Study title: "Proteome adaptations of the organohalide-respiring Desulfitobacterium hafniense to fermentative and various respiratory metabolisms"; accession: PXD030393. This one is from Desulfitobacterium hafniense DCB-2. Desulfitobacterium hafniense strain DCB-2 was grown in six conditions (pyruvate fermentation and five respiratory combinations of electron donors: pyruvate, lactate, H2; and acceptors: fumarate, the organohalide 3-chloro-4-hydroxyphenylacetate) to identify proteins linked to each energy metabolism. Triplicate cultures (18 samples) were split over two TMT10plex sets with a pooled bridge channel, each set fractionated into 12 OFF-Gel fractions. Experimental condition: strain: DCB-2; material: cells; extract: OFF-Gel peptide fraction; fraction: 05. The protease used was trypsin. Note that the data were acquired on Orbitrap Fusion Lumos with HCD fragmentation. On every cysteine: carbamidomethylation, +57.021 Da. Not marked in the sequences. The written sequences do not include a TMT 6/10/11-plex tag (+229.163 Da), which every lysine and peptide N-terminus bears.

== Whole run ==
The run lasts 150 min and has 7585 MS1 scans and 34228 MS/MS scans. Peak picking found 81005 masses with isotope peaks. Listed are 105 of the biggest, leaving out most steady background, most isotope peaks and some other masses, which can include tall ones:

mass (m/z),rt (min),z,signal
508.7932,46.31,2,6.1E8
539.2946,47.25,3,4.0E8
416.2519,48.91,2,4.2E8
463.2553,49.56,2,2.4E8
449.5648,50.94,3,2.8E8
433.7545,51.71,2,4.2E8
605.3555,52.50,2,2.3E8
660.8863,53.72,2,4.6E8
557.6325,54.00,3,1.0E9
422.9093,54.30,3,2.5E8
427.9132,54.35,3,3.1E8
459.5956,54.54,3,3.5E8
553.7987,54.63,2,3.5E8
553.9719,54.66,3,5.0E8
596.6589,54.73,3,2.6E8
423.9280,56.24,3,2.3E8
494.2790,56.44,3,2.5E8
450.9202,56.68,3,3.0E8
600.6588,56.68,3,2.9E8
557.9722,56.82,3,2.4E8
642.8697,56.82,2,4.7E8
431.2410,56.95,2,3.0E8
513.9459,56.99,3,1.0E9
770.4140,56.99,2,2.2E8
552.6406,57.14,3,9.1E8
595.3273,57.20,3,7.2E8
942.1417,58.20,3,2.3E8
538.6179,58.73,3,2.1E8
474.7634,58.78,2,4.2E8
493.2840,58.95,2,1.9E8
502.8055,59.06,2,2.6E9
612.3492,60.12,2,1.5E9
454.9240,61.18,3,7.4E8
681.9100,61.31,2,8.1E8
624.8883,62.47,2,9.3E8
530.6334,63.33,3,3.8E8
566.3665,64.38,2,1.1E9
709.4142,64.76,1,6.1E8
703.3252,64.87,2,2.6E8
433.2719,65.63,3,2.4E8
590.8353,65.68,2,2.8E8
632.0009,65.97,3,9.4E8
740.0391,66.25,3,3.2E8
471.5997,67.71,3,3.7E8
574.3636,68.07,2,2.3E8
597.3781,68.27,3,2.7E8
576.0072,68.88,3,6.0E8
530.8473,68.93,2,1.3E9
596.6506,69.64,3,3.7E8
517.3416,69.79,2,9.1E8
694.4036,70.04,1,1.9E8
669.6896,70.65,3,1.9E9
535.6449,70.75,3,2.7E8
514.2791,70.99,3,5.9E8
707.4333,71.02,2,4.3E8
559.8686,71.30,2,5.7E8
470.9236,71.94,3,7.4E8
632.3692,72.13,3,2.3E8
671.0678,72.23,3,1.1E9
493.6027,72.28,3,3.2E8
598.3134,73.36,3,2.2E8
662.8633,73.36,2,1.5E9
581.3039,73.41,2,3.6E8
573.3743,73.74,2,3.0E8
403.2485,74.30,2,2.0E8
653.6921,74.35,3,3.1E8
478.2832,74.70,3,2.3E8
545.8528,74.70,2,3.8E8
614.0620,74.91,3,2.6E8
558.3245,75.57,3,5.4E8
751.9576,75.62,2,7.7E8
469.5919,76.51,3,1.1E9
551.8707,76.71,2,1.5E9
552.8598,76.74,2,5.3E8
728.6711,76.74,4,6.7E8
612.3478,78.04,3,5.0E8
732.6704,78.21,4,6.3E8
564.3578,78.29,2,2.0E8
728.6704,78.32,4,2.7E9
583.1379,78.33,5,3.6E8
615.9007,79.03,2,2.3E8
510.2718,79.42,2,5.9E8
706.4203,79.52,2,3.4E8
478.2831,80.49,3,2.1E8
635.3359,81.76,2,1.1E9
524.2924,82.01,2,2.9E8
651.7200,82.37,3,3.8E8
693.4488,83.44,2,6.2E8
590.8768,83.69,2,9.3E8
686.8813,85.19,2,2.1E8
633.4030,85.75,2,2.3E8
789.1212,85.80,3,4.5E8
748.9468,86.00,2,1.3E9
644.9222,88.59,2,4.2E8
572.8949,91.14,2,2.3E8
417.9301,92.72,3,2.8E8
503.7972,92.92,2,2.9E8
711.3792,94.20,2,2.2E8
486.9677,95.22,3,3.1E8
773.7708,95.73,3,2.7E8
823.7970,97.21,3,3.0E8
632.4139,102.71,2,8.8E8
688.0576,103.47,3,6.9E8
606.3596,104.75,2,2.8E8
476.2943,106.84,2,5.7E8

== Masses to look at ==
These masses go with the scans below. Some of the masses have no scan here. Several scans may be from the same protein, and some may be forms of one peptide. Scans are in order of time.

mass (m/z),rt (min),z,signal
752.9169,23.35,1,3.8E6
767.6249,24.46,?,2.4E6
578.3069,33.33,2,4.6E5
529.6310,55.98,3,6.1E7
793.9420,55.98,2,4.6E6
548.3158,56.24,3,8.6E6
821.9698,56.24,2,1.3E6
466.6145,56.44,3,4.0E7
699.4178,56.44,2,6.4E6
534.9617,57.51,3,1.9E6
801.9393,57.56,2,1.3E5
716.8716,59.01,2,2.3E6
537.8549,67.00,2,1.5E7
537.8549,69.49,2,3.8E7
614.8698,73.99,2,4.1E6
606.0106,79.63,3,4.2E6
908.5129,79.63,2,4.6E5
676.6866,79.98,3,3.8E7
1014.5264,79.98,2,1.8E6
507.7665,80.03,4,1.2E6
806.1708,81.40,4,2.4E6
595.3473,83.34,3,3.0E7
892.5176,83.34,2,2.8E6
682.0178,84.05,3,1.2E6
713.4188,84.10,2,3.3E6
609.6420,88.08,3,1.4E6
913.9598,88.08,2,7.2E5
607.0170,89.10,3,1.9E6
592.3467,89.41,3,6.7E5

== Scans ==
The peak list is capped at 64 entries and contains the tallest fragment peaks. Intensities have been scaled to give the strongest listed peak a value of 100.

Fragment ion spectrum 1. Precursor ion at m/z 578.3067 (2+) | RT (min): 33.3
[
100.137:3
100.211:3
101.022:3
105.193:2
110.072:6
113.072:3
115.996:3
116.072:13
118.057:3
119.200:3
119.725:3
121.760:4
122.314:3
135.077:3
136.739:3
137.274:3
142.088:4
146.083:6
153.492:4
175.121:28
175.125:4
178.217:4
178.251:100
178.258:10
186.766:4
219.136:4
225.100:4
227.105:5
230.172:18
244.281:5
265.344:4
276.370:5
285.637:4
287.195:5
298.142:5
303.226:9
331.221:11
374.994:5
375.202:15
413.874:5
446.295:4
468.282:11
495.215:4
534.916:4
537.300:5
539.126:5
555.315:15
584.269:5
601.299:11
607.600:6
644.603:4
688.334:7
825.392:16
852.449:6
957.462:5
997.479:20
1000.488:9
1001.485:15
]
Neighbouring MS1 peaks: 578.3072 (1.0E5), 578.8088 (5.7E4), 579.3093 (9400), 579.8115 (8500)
Peak assignments:
175.121 y1
375.202 y3
601.299 y5
688.334 y6
825.392 y7
331.221 b1
468.282 b2
555.315 b3
852.449 b6
584.269 y5-NH3
537.300 b3-H2O
303.226 a1
298.142 int. PEA
110.072 imm. H
230.172 cleaved tag
Assignment: THSPEAER (confidence 99%)

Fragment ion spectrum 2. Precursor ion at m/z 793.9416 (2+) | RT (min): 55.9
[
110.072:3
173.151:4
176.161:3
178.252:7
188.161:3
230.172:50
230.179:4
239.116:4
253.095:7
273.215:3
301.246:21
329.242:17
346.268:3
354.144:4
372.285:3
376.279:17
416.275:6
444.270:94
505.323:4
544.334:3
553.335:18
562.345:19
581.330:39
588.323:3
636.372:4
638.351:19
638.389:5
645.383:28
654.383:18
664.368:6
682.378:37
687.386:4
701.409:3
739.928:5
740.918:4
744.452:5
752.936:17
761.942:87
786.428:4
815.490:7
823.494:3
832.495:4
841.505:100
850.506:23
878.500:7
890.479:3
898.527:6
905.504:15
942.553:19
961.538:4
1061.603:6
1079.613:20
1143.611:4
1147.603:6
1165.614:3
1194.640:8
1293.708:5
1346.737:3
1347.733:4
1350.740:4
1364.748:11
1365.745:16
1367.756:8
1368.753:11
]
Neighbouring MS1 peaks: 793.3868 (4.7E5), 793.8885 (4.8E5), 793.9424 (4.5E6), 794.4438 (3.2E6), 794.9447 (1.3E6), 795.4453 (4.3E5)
Peak assignments:
376.279 y1
505.323 y2
562.345 y3
905.504 y6
1143.611 y8
329.242 b1
444.270 b2
581.330 b3
682.378 b4
878.500 b6
544.334 y3-H2O
645.383 y4-CH4SO
744.452 y5-CH4SO
841.505 y6-CH4SO
942.553 y7-CH4SO
1079.613 y8-CH4SO
1194.640 y9-CH4SO
664.368 b4-H2O
961.538 b7-CH4SO
1147.603 b9-CH4SO
301.246 a1
416.275 a2
553.335 a3
654.383 a4
850.506 a6
761.942 parent-CH4SO++
354.144 int. DHT
110.072 imm. H
230.172 cleaved tag
Assignment: VDHTPVM[+15.9949]GEK (confidence 99%)

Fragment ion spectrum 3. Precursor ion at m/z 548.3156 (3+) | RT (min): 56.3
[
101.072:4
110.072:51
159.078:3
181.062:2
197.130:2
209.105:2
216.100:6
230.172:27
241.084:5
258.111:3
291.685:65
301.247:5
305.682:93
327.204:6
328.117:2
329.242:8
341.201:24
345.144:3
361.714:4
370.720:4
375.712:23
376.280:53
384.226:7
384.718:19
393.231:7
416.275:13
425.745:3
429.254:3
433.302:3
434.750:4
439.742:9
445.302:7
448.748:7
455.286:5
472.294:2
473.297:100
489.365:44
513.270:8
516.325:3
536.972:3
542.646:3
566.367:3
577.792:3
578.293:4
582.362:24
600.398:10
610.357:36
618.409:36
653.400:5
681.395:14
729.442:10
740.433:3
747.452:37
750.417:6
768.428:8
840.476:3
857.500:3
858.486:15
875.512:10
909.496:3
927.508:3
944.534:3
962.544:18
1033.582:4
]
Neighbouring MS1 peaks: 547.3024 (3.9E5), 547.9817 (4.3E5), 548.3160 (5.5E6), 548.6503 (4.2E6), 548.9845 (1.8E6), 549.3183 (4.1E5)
Peak assignments:
376.280 y1
489.365 y2
618.409 y3
747.452 y4
875.512 y5
962.544 y6
1033.582 y7
329.242 b1
416.275 b2
473.297 b3
610.357 b4
305.682 b4++
681.395 b5
341.201 b5++
768.428 b6
384.718 b6++
448.748 b7++
513.270 b8++
577.792 b9++
600.398 y3-H2O
729.442 y4-H2O
857.500 y5-H2O
858.486 y5-NH3
429.254 y5-H2O++
944.534 y6-H2O
455.286 b3-H2O
750.417 b6-H2O
375.712 b6-H2O++
439.742 b7-H2O++
301.247 a1
445.302 a3
582.362 a4
653.400 a5
740.433 a6
159.078 int. AS
209.105 int. HA
216.100 int. SQ
258.111 int. QE
345.144 int. SQE
101.072 imm. Q
110.072 imm. H
230.172 cleaved tag
578.293 b9++ 13C
Assignment: VSGHASQEELK (confidence 99%)

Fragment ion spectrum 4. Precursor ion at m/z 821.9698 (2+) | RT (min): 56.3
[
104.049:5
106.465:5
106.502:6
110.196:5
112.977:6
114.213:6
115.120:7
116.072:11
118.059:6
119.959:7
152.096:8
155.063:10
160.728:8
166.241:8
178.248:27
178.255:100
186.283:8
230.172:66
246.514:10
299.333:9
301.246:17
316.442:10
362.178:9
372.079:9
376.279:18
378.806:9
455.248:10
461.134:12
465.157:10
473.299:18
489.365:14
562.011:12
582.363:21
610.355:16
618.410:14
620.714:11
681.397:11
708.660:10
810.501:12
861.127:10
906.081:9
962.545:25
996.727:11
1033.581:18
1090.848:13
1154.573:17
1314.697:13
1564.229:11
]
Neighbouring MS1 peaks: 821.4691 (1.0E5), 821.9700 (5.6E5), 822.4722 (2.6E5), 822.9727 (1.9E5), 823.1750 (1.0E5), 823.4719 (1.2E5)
Same neutral mass as scan 3, in a different charge state and at about the same time. The peaks in common include scan 3's b3, b4, b5, y1, y2, y3, y6 and y7.
Peak assignments:
376.279 y1
489.365 y2
618.410 y3
962.545 y6
1033.581 y7
1314.697 y10
473.299 b3
610.355 b4
681.397 b5
1154.573 b9
301.246 a1
582.363 a4
230.172 cleaved tag
Assignment: VSGHASQEELK (confidence 99%)

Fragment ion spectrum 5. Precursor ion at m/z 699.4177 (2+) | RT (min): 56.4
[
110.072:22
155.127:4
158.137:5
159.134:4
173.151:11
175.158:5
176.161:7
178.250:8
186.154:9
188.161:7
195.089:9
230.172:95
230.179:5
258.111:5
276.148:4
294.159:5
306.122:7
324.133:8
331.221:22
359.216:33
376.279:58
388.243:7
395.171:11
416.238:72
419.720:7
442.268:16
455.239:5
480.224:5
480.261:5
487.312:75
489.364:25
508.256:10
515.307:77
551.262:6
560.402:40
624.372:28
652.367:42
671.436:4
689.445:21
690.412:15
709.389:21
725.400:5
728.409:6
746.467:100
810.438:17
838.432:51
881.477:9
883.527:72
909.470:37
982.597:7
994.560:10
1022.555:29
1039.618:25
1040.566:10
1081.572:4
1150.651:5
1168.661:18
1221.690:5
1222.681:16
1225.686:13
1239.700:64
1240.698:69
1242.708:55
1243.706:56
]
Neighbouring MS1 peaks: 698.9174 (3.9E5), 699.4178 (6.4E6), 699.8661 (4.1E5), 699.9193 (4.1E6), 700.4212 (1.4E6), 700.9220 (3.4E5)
Peak assignments:
376.279 y1
489.364 y2
560.402 y3
689.445 y4
746.467 y5
883.527 y6
442.268 y6++
982.597 y7
1039.618 y8
359.216 b1
416.238 b2
515.307 b3
652.367 b4
709.389 b5
838.432 b6
419.720 b6++
909.470 b7
455.239 b7++
1022.555 b8
671.436 y4-H2O
331.221 a1
388.243 a2
487.312 a3
624.372 a4
810.438 a6
881.477 a7
994.560 a8
690.412 parent-H2O++
195.089 int. HG
258.111 int. GEA
294.159 int. GVH
306.122 int. HGE-H2O
324.133 int. HGE
395.171 int. HGEA
110.072 imm. H
230.172 cleaved tag
Assignment: EGVHGEALK (confidence 99%)

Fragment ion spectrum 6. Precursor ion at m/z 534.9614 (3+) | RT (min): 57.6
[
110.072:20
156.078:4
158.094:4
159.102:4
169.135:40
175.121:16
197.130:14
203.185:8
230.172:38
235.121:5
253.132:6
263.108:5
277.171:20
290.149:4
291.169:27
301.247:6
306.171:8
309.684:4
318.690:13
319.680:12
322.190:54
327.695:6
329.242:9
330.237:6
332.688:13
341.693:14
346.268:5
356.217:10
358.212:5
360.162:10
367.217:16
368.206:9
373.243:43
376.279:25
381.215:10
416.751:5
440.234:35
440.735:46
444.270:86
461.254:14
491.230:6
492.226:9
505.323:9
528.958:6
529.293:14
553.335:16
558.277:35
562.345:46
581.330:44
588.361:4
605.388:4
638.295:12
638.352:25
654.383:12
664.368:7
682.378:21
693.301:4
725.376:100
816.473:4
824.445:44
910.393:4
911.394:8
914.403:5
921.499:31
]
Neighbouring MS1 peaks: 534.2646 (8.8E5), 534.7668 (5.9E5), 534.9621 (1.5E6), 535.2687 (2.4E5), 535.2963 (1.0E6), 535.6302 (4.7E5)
Relative to scan 2, the neutral mass is about 15.99 Da heavier. The peaks in common include that scan's b1, b2, b3, b4, y1, y2 and y3. Shifted by that mass: that scan's y6 to 921.499.
Peak assignments:
376.279 y1
505.323 y2
562.345 y3
725.376 y4
824.445 y5
921.499 y6
461.254 y6++
329.242 b1
444.270 b2
581.330 b3
291.169 b3++
682.378 b4
341.693 b4++
664.368 b4-H2O
332.688 b4-H2O++
381.215 b5-H2O++
301.247 a1
553.335 a3
654.383 a4
528.958 parent-H2O+++
169.135 int. PV-CO
197.130 int. PV
263.108 int. VM[+31.9898]
360.162 int. PVM[+31.9898]
110.072 imm. H
230.172 cleaved tag
Assignment: VDHTPVM[+31.9898]GEK (confidence 90%)

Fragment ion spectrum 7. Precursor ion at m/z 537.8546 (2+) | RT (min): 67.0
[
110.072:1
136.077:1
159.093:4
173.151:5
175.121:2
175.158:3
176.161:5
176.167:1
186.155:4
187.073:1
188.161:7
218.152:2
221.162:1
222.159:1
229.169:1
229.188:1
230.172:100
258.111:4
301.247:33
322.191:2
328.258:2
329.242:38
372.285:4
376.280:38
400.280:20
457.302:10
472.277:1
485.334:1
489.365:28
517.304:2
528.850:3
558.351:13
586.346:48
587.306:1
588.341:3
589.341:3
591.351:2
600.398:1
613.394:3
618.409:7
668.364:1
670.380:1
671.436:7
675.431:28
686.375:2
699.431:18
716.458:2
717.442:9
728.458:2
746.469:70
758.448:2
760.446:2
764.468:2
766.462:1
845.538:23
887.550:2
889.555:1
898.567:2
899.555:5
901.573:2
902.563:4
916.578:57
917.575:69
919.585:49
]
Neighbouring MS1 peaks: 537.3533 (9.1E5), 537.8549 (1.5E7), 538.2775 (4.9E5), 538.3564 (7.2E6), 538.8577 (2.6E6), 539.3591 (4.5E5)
Peak assignments: none
Assignment: no peptide assigned

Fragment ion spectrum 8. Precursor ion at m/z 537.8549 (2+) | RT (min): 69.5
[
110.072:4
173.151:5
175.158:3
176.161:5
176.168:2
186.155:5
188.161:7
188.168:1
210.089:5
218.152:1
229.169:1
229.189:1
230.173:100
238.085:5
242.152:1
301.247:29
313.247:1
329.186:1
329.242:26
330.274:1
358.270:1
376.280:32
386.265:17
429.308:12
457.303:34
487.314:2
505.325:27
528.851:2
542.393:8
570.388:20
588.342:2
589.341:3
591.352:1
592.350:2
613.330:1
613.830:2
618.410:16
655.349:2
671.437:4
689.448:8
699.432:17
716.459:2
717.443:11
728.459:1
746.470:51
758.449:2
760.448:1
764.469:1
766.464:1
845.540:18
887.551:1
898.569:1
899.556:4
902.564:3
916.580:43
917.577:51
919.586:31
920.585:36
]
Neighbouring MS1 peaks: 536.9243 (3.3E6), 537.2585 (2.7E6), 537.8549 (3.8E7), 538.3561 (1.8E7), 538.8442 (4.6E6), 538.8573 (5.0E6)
Peak assignments: none
Assignment: none found

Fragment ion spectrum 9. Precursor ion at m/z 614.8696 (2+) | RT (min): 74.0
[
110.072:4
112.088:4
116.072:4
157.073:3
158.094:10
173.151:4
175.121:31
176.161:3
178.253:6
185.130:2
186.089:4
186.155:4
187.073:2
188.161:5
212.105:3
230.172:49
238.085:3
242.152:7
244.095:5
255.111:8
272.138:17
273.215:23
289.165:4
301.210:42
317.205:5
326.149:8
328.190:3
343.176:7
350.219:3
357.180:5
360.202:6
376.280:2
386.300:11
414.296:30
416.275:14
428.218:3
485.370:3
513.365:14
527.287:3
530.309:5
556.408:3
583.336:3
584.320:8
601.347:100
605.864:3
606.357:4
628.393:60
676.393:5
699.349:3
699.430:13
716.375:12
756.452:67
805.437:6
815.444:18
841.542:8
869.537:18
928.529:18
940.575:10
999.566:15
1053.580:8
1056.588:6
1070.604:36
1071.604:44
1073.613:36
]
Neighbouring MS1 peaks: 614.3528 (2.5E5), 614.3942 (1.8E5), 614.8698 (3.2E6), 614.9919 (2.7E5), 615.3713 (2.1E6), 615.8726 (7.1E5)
Peak assignments:
175.121 y1
289.165 y2
360.202 y3
530.309 y5
601.347 y6
716.375 y7
815.444 y8
928.529 y9
301.210 b1
414.296 b2
513.365 b3
628.393 b4
699.430 b5
756.452 b6
869.537 b7
940.575 b8
158.094 y1-NH3
272.138 y2-NH3
343.176 y3-NH3
584.320 y6-NH3
699.349 y7-NH3
273.215 a1
386.300 a2
485.370 a3
841.542 a7
605.864 parent-H2O++
606.357 parent-NH3++
185.130 int. LA
186.089 int. AN
187.073 int. DA
242.152 int. AGL
244.095 int. DAG
328.190 int. IVD
357.180 int. DAGL
112.088 imm. R-NH3
230.172 cleaved tag
Assignment: AIVDAGLANR (confidence 99%)

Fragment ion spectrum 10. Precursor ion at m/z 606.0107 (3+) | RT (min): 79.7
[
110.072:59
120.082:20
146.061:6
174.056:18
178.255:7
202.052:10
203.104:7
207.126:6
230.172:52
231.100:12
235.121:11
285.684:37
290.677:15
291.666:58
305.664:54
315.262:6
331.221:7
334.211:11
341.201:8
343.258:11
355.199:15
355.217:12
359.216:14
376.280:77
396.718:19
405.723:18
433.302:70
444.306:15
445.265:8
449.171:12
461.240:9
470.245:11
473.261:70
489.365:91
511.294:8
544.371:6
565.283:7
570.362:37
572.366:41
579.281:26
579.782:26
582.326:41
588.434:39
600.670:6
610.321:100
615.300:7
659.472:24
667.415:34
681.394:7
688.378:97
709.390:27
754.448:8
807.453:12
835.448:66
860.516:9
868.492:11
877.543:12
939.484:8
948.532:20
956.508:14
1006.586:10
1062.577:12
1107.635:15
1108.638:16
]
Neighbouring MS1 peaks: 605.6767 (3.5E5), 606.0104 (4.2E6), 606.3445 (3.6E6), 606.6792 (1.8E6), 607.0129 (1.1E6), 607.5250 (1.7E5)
Peak assignments:
376.280 y1
489.365 y2
588.434 y3
659.472 y4
877.543 y5
1006.586 y6
1107.635 y7
359.216 b1
473.261 b2
610.321 b3
305.664 b3++
709.390 b4
355.199 b4++
405.723 b5++
939.484 b6
470.245 b6++
579.281 b7++
860.516 y5-NH3
396.718 b5-H2O++
461.240 b6-H2O++
331.221 a1
445.265 a2
582.326 a3
681.394 a4
203.104 int. TE-CO
231.100 int. TE
449.171 int. TEW[+31.9898]
110.072 imm. H
230.172 cleaved tag
579.782 b7++ 13C
1108.638 y7 13C
Assignment: ENHVTEW[+31.9898]AVLK (confidence 90%)

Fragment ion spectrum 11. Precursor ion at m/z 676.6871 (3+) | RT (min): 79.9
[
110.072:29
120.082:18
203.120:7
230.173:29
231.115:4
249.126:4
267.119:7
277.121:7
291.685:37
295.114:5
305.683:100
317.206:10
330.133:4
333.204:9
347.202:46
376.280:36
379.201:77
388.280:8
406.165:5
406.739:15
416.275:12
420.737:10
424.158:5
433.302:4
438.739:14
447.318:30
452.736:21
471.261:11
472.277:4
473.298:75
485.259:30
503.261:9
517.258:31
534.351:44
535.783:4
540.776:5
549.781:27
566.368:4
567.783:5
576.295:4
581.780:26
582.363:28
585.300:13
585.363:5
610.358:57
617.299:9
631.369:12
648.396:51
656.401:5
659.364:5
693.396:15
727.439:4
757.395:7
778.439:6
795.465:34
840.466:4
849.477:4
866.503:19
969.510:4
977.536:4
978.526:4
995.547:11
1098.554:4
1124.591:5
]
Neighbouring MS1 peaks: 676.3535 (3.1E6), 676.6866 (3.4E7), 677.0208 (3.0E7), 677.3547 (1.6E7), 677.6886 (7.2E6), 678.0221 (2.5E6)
Peak assignments:
376.280 y1
447.318 y2
534.351 y3
648.396 y4
795.465 y5
866.503 y6
995.547 y7
1124.591 y8
317.206 b1
416.275 b2
473.298 b3
610.358 b4
305.683 b4++
757.395 b5
379.201 b5++
452.736 b6++
517.258 b7++
581.780 b8++
617.299 b9++
631.369 y4-NH3
778.439 y5-NH3
849.477 y6-NH3
977.536 y7-H2O
978.526 y7-NH3
693.396 b5-CH4SO
840.466 b6-CH4SO
969.510 b7-CH4SO
1098.554 b8-CH4SO
388.280 a2
582.363 a4
249.126 int. FE-CO
267.119 int. M[+15.9949]F-CO
277.121 int. FE
295.114 int. M[+15.9949]F
330.133 int. EEA
406.165 int. FEE
424.158 int. M[+15.9949]FE
110.072 imm. H
120.082 imm. F
230.173 cleaved tag
Assignment: SVGHM[+15.9949]FEEAFNSAK (confidence 99%)

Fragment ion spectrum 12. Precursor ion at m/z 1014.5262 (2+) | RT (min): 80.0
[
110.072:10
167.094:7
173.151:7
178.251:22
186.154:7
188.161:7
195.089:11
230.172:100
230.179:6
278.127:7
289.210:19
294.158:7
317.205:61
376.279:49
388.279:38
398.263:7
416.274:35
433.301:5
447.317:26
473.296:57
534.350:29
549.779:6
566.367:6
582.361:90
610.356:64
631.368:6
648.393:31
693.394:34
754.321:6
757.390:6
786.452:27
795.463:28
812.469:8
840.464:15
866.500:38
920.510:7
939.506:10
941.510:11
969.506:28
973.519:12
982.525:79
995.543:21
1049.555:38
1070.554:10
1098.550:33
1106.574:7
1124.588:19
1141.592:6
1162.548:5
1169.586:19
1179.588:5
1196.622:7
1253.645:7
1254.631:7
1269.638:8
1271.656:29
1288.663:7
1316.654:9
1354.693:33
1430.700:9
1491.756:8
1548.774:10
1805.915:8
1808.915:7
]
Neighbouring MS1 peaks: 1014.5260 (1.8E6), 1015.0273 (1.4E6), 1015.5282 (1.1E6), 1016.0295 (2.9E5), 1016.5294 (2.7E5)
Same neutral mass as scan 11, in a different charge state and at about the same time. Shared peaks include that scan's y1, y2, y3, y4, y5, y6, y7 and y8.
Peak assignments:
376.279 y1
447.317 y2
534.350 y3
648.393 y4
795.463 y5
866.500 y6
995.543 y7
1124.588 y8
1271.656 y9
317.205 b1
416.274 b2
473.296 b3
610.356 b4
757.390 b5
1162.548 b8
631.368 y4-NH3
1106.574 y8-H2O
1253.645 y9-H2O
1254.631 y9-NH3
1354.693 y10-CH4SO
1491.756 y11-CH4SO
1548.774 y12-CH4SO
398.263 b2-H2O
693.394 b5-CH4SO
840.464 b6-CH4SO
969.506 b7-CH4SO
1098.550 b8-CH4SO
1169.586 b9-CH4SO
1316.654 b10-CH4SO
1430.700 b11-CH4SO
289.210 a1
388.279 a2
582.361 a4
982.525 parent-CH4SO++
167.094 int. GH-CO
195.089 int. GH
294.158 int. VGH
110.072 imm. H
230.172 cleaved tag
Assignment: SVGHM[+15.9949]FEEAFNSAK (confidence 99%)

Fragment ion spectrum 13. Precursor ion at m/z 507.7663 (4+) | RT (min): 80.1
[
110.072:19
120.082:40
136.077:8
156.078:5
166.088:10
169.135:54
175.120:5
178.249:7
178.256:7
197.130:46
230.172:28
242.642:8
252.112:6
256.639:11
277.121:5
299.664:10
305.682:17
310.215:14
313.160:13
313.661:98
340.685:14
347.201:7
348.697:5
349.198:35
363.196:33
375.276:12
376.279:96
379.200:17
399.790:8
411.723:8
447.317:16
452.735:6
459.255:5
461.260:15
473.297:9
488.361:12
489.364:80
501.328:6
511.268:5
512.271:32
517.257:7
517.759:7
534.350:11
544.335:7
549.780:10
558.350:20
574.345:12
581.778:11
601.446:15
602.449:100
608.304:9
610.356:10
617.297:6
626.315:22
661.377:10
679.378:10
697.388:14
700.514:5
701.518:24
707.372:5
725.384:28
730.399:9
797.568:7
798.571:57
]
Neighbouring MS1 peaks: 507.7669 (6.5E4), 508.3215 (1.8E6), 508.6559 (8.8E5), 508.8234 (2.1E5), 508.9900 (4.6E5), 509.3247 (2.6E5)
The same neutral mass as scan 12, at another charge and at about the same time. Recurring here: that scan's b3, b4, y1, y2 and y3.
Peak assignments:
376.279 y1
447.317 y2
534.350 y3
473.297 b3
610.356 b4
305.682 b4++
379.200 b5++
452.735 b6++
517.257 b7++
581.778 b8++
617.297 b9++
110.072 imm. H
120.082 imm. F
230.172 cleaved tag
517.759 b7++ 13C
Assignment: SVGHM[+15.9949]FEEAFNSAK (confidence 99%)

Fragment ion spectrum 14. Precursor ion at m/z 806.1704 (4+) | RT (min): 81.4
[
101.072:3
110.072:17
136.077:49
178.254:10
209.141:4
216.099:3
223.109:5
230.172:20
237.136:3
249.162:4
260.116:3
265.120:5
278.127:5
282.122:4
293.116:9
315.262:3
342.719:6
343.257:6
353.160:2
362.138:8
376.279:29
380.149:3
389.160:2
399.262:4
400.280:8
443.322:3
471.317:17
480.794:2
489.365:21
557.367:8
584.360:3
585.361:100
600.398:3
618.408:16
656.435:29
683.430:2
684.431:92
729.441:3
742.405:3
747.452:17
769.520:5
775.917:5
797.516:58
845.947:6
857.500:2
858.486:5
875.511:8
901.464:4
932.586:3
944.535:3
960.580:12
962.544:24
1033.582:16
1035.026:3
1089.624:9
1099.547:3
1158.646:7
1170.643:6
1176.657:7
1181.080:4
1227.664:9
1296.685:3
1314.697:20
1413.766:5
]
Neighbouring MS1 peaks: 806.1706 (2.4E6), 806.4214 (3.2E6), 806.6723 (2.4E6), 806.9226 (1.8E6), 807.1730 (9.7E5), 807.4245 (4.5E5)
Against scan 4, this peptide measures about 1578.73 Da heavier. Shared peaks include scan 4's y1, y2, y3, y6, y7 and y10.
Peak assignments:
376.279 y1
489.365 y2
618.408 y3
747.452 y4
875.511 y5
962.544 y6
1033.582 y7
1170.643 y8
1227.664 y9
1314.697 y10
1413.766 y11
775.917 y12++
343.257 b1
400.280 b2
471.317 b3
585.361 b4
684.431 b5
797.516 b6
960.580 b7
1089.624 b8
1176.657 b9
600.398 y3-H2O
729.441 y4-H2O
857.500 y5-H2O
858.486 y5-NH3
944.535 y6-H2O
1296.685 y10-H2O
1158.646 b9-H2O
315.262 a1
443.322 a3
557.367 a4
656.435 a5
769.520 a6
932.586 a7
209.141 int. HV-CO
216.099 int. SQ
237.136 int. HV
265.120 int. YE-CO
282.122 int. SGH
293.116 int. YE
353.160 int. SGHA
362.138 int. YES-H2O
380.149 int. YES
101.072 imm. Q
110.072 imm. H
136.077 imm. Y
230.172 cleaved tag
Assignment: LGANVIYESYQGM[+15.9949]HVSGHASQEELK (confidence 99%)

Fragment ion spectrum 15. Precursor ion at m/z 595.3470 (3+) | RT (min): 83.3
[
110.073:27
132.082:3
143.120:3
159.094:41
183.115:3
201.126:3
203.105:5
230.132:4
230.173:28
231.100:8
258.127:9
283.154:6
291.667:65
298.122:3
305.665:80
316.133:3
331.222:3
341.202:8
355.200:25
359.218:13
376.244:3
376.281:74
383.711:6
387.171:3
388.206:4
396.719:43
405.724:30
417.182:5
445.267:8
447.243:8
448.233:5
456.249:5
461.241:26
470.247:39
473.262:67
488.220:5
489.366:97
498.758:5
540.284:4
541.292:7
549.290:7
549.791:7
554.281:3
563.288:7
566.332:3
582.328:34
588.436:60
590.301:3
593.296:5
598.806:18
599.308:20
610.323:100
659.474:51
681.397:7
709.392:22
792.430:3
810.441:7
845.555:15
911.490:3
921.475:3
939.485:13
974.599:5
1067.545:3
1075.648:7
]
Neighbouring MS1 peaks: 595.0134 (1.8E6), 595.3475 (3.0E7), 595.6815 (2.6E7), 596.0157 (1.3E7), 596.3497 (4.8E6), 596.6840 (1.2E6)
Compared with scan 10, the neutral mass is about 31.99 Da lighter. The peaks in common include scan 10's b4++, b5++, b6, b6++, y1, y2, y3 and y4. Moved by the same mass, divided by the ion's charge: scan 10's b7++ to 563.288, y5 to 845.555, y6 to 974.599, y7 to 1075.648.
Peak assignments:
376.281 y1
489.366 y2
588.436 y3
659.474 y4
845.555 y5
974.599 y6
1075.648 y7
359.218 b1
473.262 b2
610.323 b3
305.665 b3++
709.392 b4
355.200 b4++
810.441 b5
405.724 b5++
939.485 b6
470.247 b6++
563.288 b7++
598.806 b8++
593.296 b3-NH3
792.430 b5-H2O
396.719 b5-H2O++
921.475 b6-H2O
461.241 b6-H2O++
554.281 b7-H2O++
331.222 a1
445.267 a2
582.328 a3
681.397 a4
911.490 a6
183.115 int. VT-H2O
201.126 int. VT
203.105 int. TE-CO
230.132 int. WA-CO
231.100 int. TE
258.127 int. WA
298.122 int. EW-H2O
316.133 int. EW
387.171 int. EWA
417.182 int. TEW
488.220 int. TEWA
110.073 imm. H
159.094 imm. W
230.173 cleaved tag
599.308 b8++ 13C
Assignment: ENHVTEWAVLK (confidence 99%)

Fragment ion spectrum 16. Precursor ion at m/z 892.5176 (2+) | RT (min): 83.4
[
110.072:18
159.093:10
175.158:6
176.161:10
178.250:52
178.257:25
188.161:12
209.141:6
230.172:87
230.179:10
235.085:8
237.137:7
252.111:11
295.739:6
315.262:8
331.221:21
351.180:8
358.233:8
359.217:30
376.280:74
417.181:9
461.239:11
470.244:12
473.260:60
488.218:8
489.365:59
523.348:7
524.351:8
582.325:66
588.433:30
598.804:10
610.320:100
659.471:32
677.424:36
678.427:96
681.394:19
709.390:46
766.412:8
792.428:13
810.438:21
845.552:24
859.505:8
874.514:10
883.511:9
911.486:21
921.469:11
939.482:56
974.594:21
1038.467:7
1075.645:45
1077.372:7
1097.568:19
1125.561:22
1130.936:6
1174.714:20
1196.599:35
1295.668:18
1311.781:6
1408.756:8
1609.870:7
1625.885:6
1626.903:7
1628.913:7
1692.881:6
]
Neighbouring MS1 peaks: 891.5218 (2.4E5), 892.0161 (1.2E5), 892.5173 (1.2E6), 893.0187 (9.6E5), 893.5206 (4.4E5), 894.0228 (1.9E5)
The same neutral mass as scan 15, at another charge and at about the same time. Shared peaks include scan 15's b8++, y1, y2, y3, y4, y5, y6 and y7.
Peak assignments:
376.280 y1
489.365 y2
588.433 y3
659.471 y4
845.552 y5
974.594 y6
1075.645 y7
1174.714 y8
1311.781 y9
359.217 b1
473.260 b2
610.320 b3
709.390 b4
810.438 b5
939.482 b6
470.244 b6++
1125.561 b7
1196.599 b8
598.804 b8++
1295.668 b9
1408.756 b10
792.428 b5-H2O
921.469 b6-H2O
461.239 b6-H2O++
331.221 a1
582.325 a3
681.394 a4
911.486 a6
1097.568 a7
883.511 parent-H2O++
209.141 int. HV-CO
237.137 int. HV
252.111 int. NH
351.180 int. NHV
417.181 int. TEW
488.218 int. TEWA
110.072 imm. H
159.093 imm. W
230.172 cleaved tag
Assignment: ENHVTEWAVLK (confidence 99%)

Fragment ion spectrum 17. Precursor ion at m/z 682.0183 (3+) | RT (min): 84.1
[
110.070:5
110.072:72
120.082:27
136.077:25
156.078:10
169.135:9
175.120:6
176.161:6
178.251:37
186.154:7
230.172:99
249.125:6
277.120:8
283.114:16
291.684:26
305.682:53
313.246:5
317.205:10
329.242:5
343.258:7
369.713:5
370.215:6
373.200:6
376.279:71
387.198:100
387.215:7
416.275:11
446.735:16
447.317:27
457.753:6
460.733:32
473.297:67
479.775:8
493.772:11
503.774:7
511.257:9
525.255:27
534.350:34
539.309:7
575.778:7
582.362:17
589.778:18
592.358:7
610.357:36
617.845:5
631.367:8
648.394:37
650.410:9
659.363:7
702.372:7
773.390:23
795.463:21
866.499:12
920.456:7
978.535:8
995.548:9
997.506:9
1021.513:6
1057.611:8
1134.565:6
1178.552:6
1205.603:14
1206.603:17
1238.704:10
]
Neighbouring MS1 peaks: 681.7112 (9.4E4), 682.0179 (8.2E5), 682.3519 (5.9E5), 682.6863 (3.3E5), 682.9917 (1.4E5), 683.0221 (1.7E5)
Against scan 11, this peptide measures about 15.99 Da heavier. The peaks in common include that scan's b4++, y1, y2, y3, y4, y5, y6 and y7. Moved by the same mass, divided by the ion's charge: scan 11's b5 to 773.390, b5++ to 387.198, b6++ to 460.733, b7++ to 525.255, b8++ to 589.778.
Peak assignments:
376.279 y1
447.317 y2
534.350 y3
648.394 y4
795.463 y5
866.499 y6
995.548 y7
317.205 b1
416.275 b2
473.297 b3
610.357 b4
305.682 b4++
773.390 b5
387.198 b5++
920.456 b6
460.733 b6++
525.255 b7++
1178.552 b8
589.778 b8++
631.367 y4-NH3
582.362 a4
249.125 int. FE-CO
277.120 int. FE
110.072 imm. H
120.082 imm. F
230.172 cleaved tag
Assignment: SVGHM[+31.9898]FEEAFNSAK (confidence 90%)

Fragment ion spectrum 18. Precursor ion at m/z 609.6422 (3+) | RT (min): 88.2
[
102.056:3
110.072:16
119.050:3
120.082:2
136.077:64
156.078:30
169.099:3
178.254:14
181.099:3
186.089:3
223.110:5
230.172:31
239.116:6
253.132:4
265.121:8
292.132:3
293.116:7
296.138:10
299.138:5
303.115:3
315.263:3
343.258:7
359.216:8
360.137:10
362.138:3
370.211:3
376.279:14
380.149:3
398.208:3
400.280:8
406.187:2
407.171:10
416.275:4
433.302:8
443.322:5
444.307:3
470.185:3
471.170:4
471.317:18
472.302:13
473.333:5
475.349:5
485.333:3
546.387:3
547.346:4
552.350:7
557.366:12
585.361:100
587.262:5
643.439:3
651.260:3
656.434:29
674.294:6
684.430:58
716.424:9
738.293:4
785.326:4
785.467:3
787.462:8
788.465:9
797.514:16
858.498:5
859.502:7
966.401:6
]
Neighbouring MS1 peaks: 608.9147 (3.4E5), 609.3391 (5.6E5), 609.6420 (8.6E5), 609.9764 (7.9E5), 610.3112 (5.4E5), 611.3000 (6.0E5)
Against scan 14, this peptide measures about 1394.75 Da lighter. The peaks in common include scan 14's b1, b2, b3, b4, b5 and b6.
Peak assignments:
156.078 y1
303.115 y2
360.137 y3
651.260 y5
738.293 y6
343.258 b1
400.280 b2
471.317 b3
585.361 b4
684.430 b5
797.514 b6
239.116 y2-CH4SO
296.138 y3-CH4SO
470.185 y4-H2O
471.170 y4-NH3
587.262 y5-CH4SO
674.294 y6-CH4SO
966.401 y8-CH4SO
315.263 a1
443.322 a3
557.366 a4
656.434 a5
186.089 int. AN
265.121 int. YE-CO
292.132 int. YQ
293.116 int. YE
362.138 int. YES-H2O
380.149 int. YES
102.056 imm. E
110.072 imm. H
136.077 imm. Y
230.172 cleaved tag
Assignment: LGANVIYESYQGM[+15.9949]H (confidence 99%)

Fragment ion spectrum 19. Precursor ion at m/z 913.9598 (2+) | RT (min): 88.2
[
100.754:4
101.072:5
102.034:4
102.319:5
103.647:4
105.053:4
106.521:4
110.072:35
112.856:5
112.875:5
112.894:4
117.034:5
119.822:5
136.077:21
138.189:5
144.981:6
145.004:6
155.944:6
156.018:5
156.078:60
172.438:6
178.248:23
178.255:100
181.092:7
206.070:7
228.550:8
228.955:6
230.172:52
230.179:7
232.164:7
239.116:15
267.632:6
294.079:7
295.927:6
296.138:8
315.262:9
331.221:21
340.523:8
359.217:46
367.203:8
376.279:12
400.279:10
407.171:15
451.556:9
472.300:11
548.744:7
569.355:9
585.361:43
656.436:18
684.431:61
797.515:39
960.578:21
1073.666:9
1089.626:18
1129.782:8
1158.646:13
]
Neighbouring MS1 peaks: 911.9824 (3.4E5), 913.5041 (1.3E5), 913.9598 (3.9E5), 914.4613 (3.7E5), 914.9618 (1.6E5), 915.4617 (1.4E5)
The same neutral mass as scan 18, at another charge and at about the same time. Recurring here: that scan's b2, b4, b5, b6 and y1.
Peak assignments:
156.078 y1
400.279 b2
585.361 b4
684.431 b5
797.515 b6
960.578 b7
1089.626 b8
239.116 y2-CH4SO
296.138 y3-CH4SO
1158.646 b9-H2O
315.262 a1
656.436 a5
101.072 imm. Q
110.072 imm. H
136.077 imm. Y
230.172 cleaved tag
Assignment: LGANVIYESYQGM[+15.9949]H (confidence 99%)

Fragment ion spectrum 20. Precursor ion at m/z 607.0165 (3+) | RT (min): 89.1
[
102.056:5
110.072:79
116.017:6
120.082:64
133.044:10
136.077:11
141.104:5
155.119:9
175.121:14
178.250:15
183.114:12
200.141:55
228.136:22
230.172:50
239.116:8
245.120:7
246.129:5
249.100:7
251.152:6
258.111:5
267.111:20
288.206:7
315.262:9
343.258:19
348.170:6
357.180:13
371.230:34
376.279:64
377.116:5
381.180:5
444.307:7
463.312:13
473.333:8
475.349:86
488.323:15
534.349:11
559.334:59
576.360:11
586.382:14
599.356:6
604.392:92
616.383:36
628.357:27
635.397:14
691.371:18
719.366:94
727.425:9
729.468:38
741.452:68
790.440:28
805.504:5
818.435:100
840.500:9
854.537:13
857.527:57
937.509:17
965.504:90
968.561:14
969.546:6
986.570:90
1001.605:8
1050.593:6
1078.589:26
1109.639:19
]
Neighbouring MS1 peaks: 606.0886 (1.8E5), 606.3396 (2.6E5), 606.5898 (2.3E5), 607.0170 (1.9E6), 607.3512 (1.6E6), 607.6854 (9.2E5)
Peak assignments:
376.279 y1
475.349 y2
604.392 y3
741.452 y4
371.230 y4++
854.537 y5
1001.605 y6
343.258 b1
444.307 b2
559.334 b3
719.366 b4
818.435 b5
965.504 b6
1078.589 b7
586.382 y3-H2O
315.262 a1
691.371 a4
790.440 a5
937.509 a6
1050.593 a7
239.116 int. HE-CO
249.100 int. HE-H2O
251.152 int. IH
267.111 int. HE
377.116 int. TDC
102.056 imm. E
110.072 imm. H
120.082 imm. F
133.044 imm. C(cam)
230.172 cleaved tag
Assignment: ITDCVFIHEVK (confidence 99%)

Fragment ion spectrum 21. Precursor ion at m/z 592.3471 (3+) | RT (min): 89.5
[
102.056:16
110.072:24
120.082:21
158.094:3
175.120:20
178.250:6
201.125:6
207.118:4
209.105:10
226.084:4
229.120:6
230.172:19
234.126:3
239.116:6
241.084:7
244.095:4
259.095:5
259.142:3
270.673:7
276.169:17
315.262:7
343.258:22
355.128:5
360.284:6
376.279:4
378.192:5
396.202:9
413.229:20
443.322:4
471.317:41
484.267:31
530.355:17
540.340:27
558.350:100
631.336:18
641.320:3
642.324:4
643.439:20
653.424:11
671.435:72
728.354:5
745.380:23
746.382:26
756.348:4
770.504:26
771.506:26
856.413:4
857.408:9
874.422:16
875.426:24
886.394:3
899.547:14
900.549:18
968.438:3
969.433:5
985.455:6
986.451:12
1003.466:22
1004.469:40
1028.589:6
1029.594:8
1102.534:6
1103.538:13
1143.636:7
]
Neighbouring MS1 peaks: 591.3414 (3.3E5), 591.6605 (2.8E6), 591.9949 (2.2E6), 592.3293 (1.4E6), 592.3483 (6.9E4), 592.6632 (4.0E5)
Peak assignments: none
Assignment: unknown

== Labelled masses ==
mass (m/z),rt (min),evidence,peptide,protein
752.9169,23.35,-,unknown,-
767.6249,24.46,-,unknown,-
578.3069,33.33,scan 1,THSPEAER,Circadian input-output histidine kinase CikA (B8FWP4)
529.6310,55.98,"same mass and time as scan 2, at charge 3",VDHTPVM[+15.9949]GEK,rnj
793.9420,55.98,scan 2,VDHTPVM[+15.9949]GEK,rnj
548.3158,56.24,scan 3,VSGHASQEELK,rnj
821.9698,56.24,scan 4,VSGHASQEELK,rnj
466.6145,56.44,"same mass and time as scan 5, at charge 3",EGVHGEALK,cheB
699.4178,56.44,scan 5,EGVHGEALK,cheB
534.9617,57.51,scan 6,VDHTPVM[+31.9898]GEK,rnj
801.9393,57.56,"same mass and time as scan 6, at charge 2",VDHTPVM[+31.9898]GEK,rnj
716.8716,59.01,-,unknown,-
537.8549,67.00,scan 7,unknown,-
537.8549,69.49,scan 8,unknown,-
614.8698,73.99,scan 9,AIVDAGLANR,cheB
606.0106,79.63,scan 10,ENHVTEW[+31.9898]AVLK,rnj
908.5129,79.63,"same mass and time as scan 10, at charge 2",ENHVTEW[+31.9898]AVLK,rnj
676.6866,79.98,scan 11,SVGHM[+15.9949]FEEAFNSAK,rnj
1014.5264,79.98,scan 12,SVGHM[+15.9949]FEEAFNSAK,rnj
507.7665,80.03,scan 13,SVGHM[+15.9949]FEEAFNSAK,rnj
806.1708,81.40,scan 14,LGANVIYESYQGM[+15.9949]HVSGHASQEELK,rnj
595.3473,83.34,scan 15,ENHVTEWAVLK,rnj
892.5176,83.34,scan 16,ENHVTEWAVLK,rnj
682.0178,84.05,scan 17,SVGHM[+31.9898]FEEAFNSAK,rnj
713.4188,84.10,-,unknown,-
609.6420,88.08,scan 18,LGANVIYESYQGM[+15.9949]H,rnj
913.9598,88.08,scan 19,LGANVIYESYQGM[+15.9949]H,rnj
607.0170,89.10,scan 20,ITDCVFIHEVK,Circadian input-output histidine kinase CikA (B8FWP4)
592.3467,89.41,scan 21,unknown,-

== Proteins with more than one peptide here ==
- Scans 1 and 20: 2 peptides of Circadian input-output histidine kinase CikA (Dhaf_4541, B8FWP4). These scans cover residues 137-147 and 485-492 of its 896 residues.
- Scans 2, 3, 4, 6, 10, 11, 12, 13, 14, 15, 16, 17, 18 and 19: 6 peptides of Ribonuclease J (rnj, B8FQY7). These scans cover residues 164-173, 208-221, 349-373 and 515-525 of its 554 residues.
- Scans 5 and 9: 2 peptides of Protein-glutamate methylesterase/protein-glutamine glutaminase (cheB, Q24T61). These scans cover residues 260-268 and 365-374 of its 392 residues.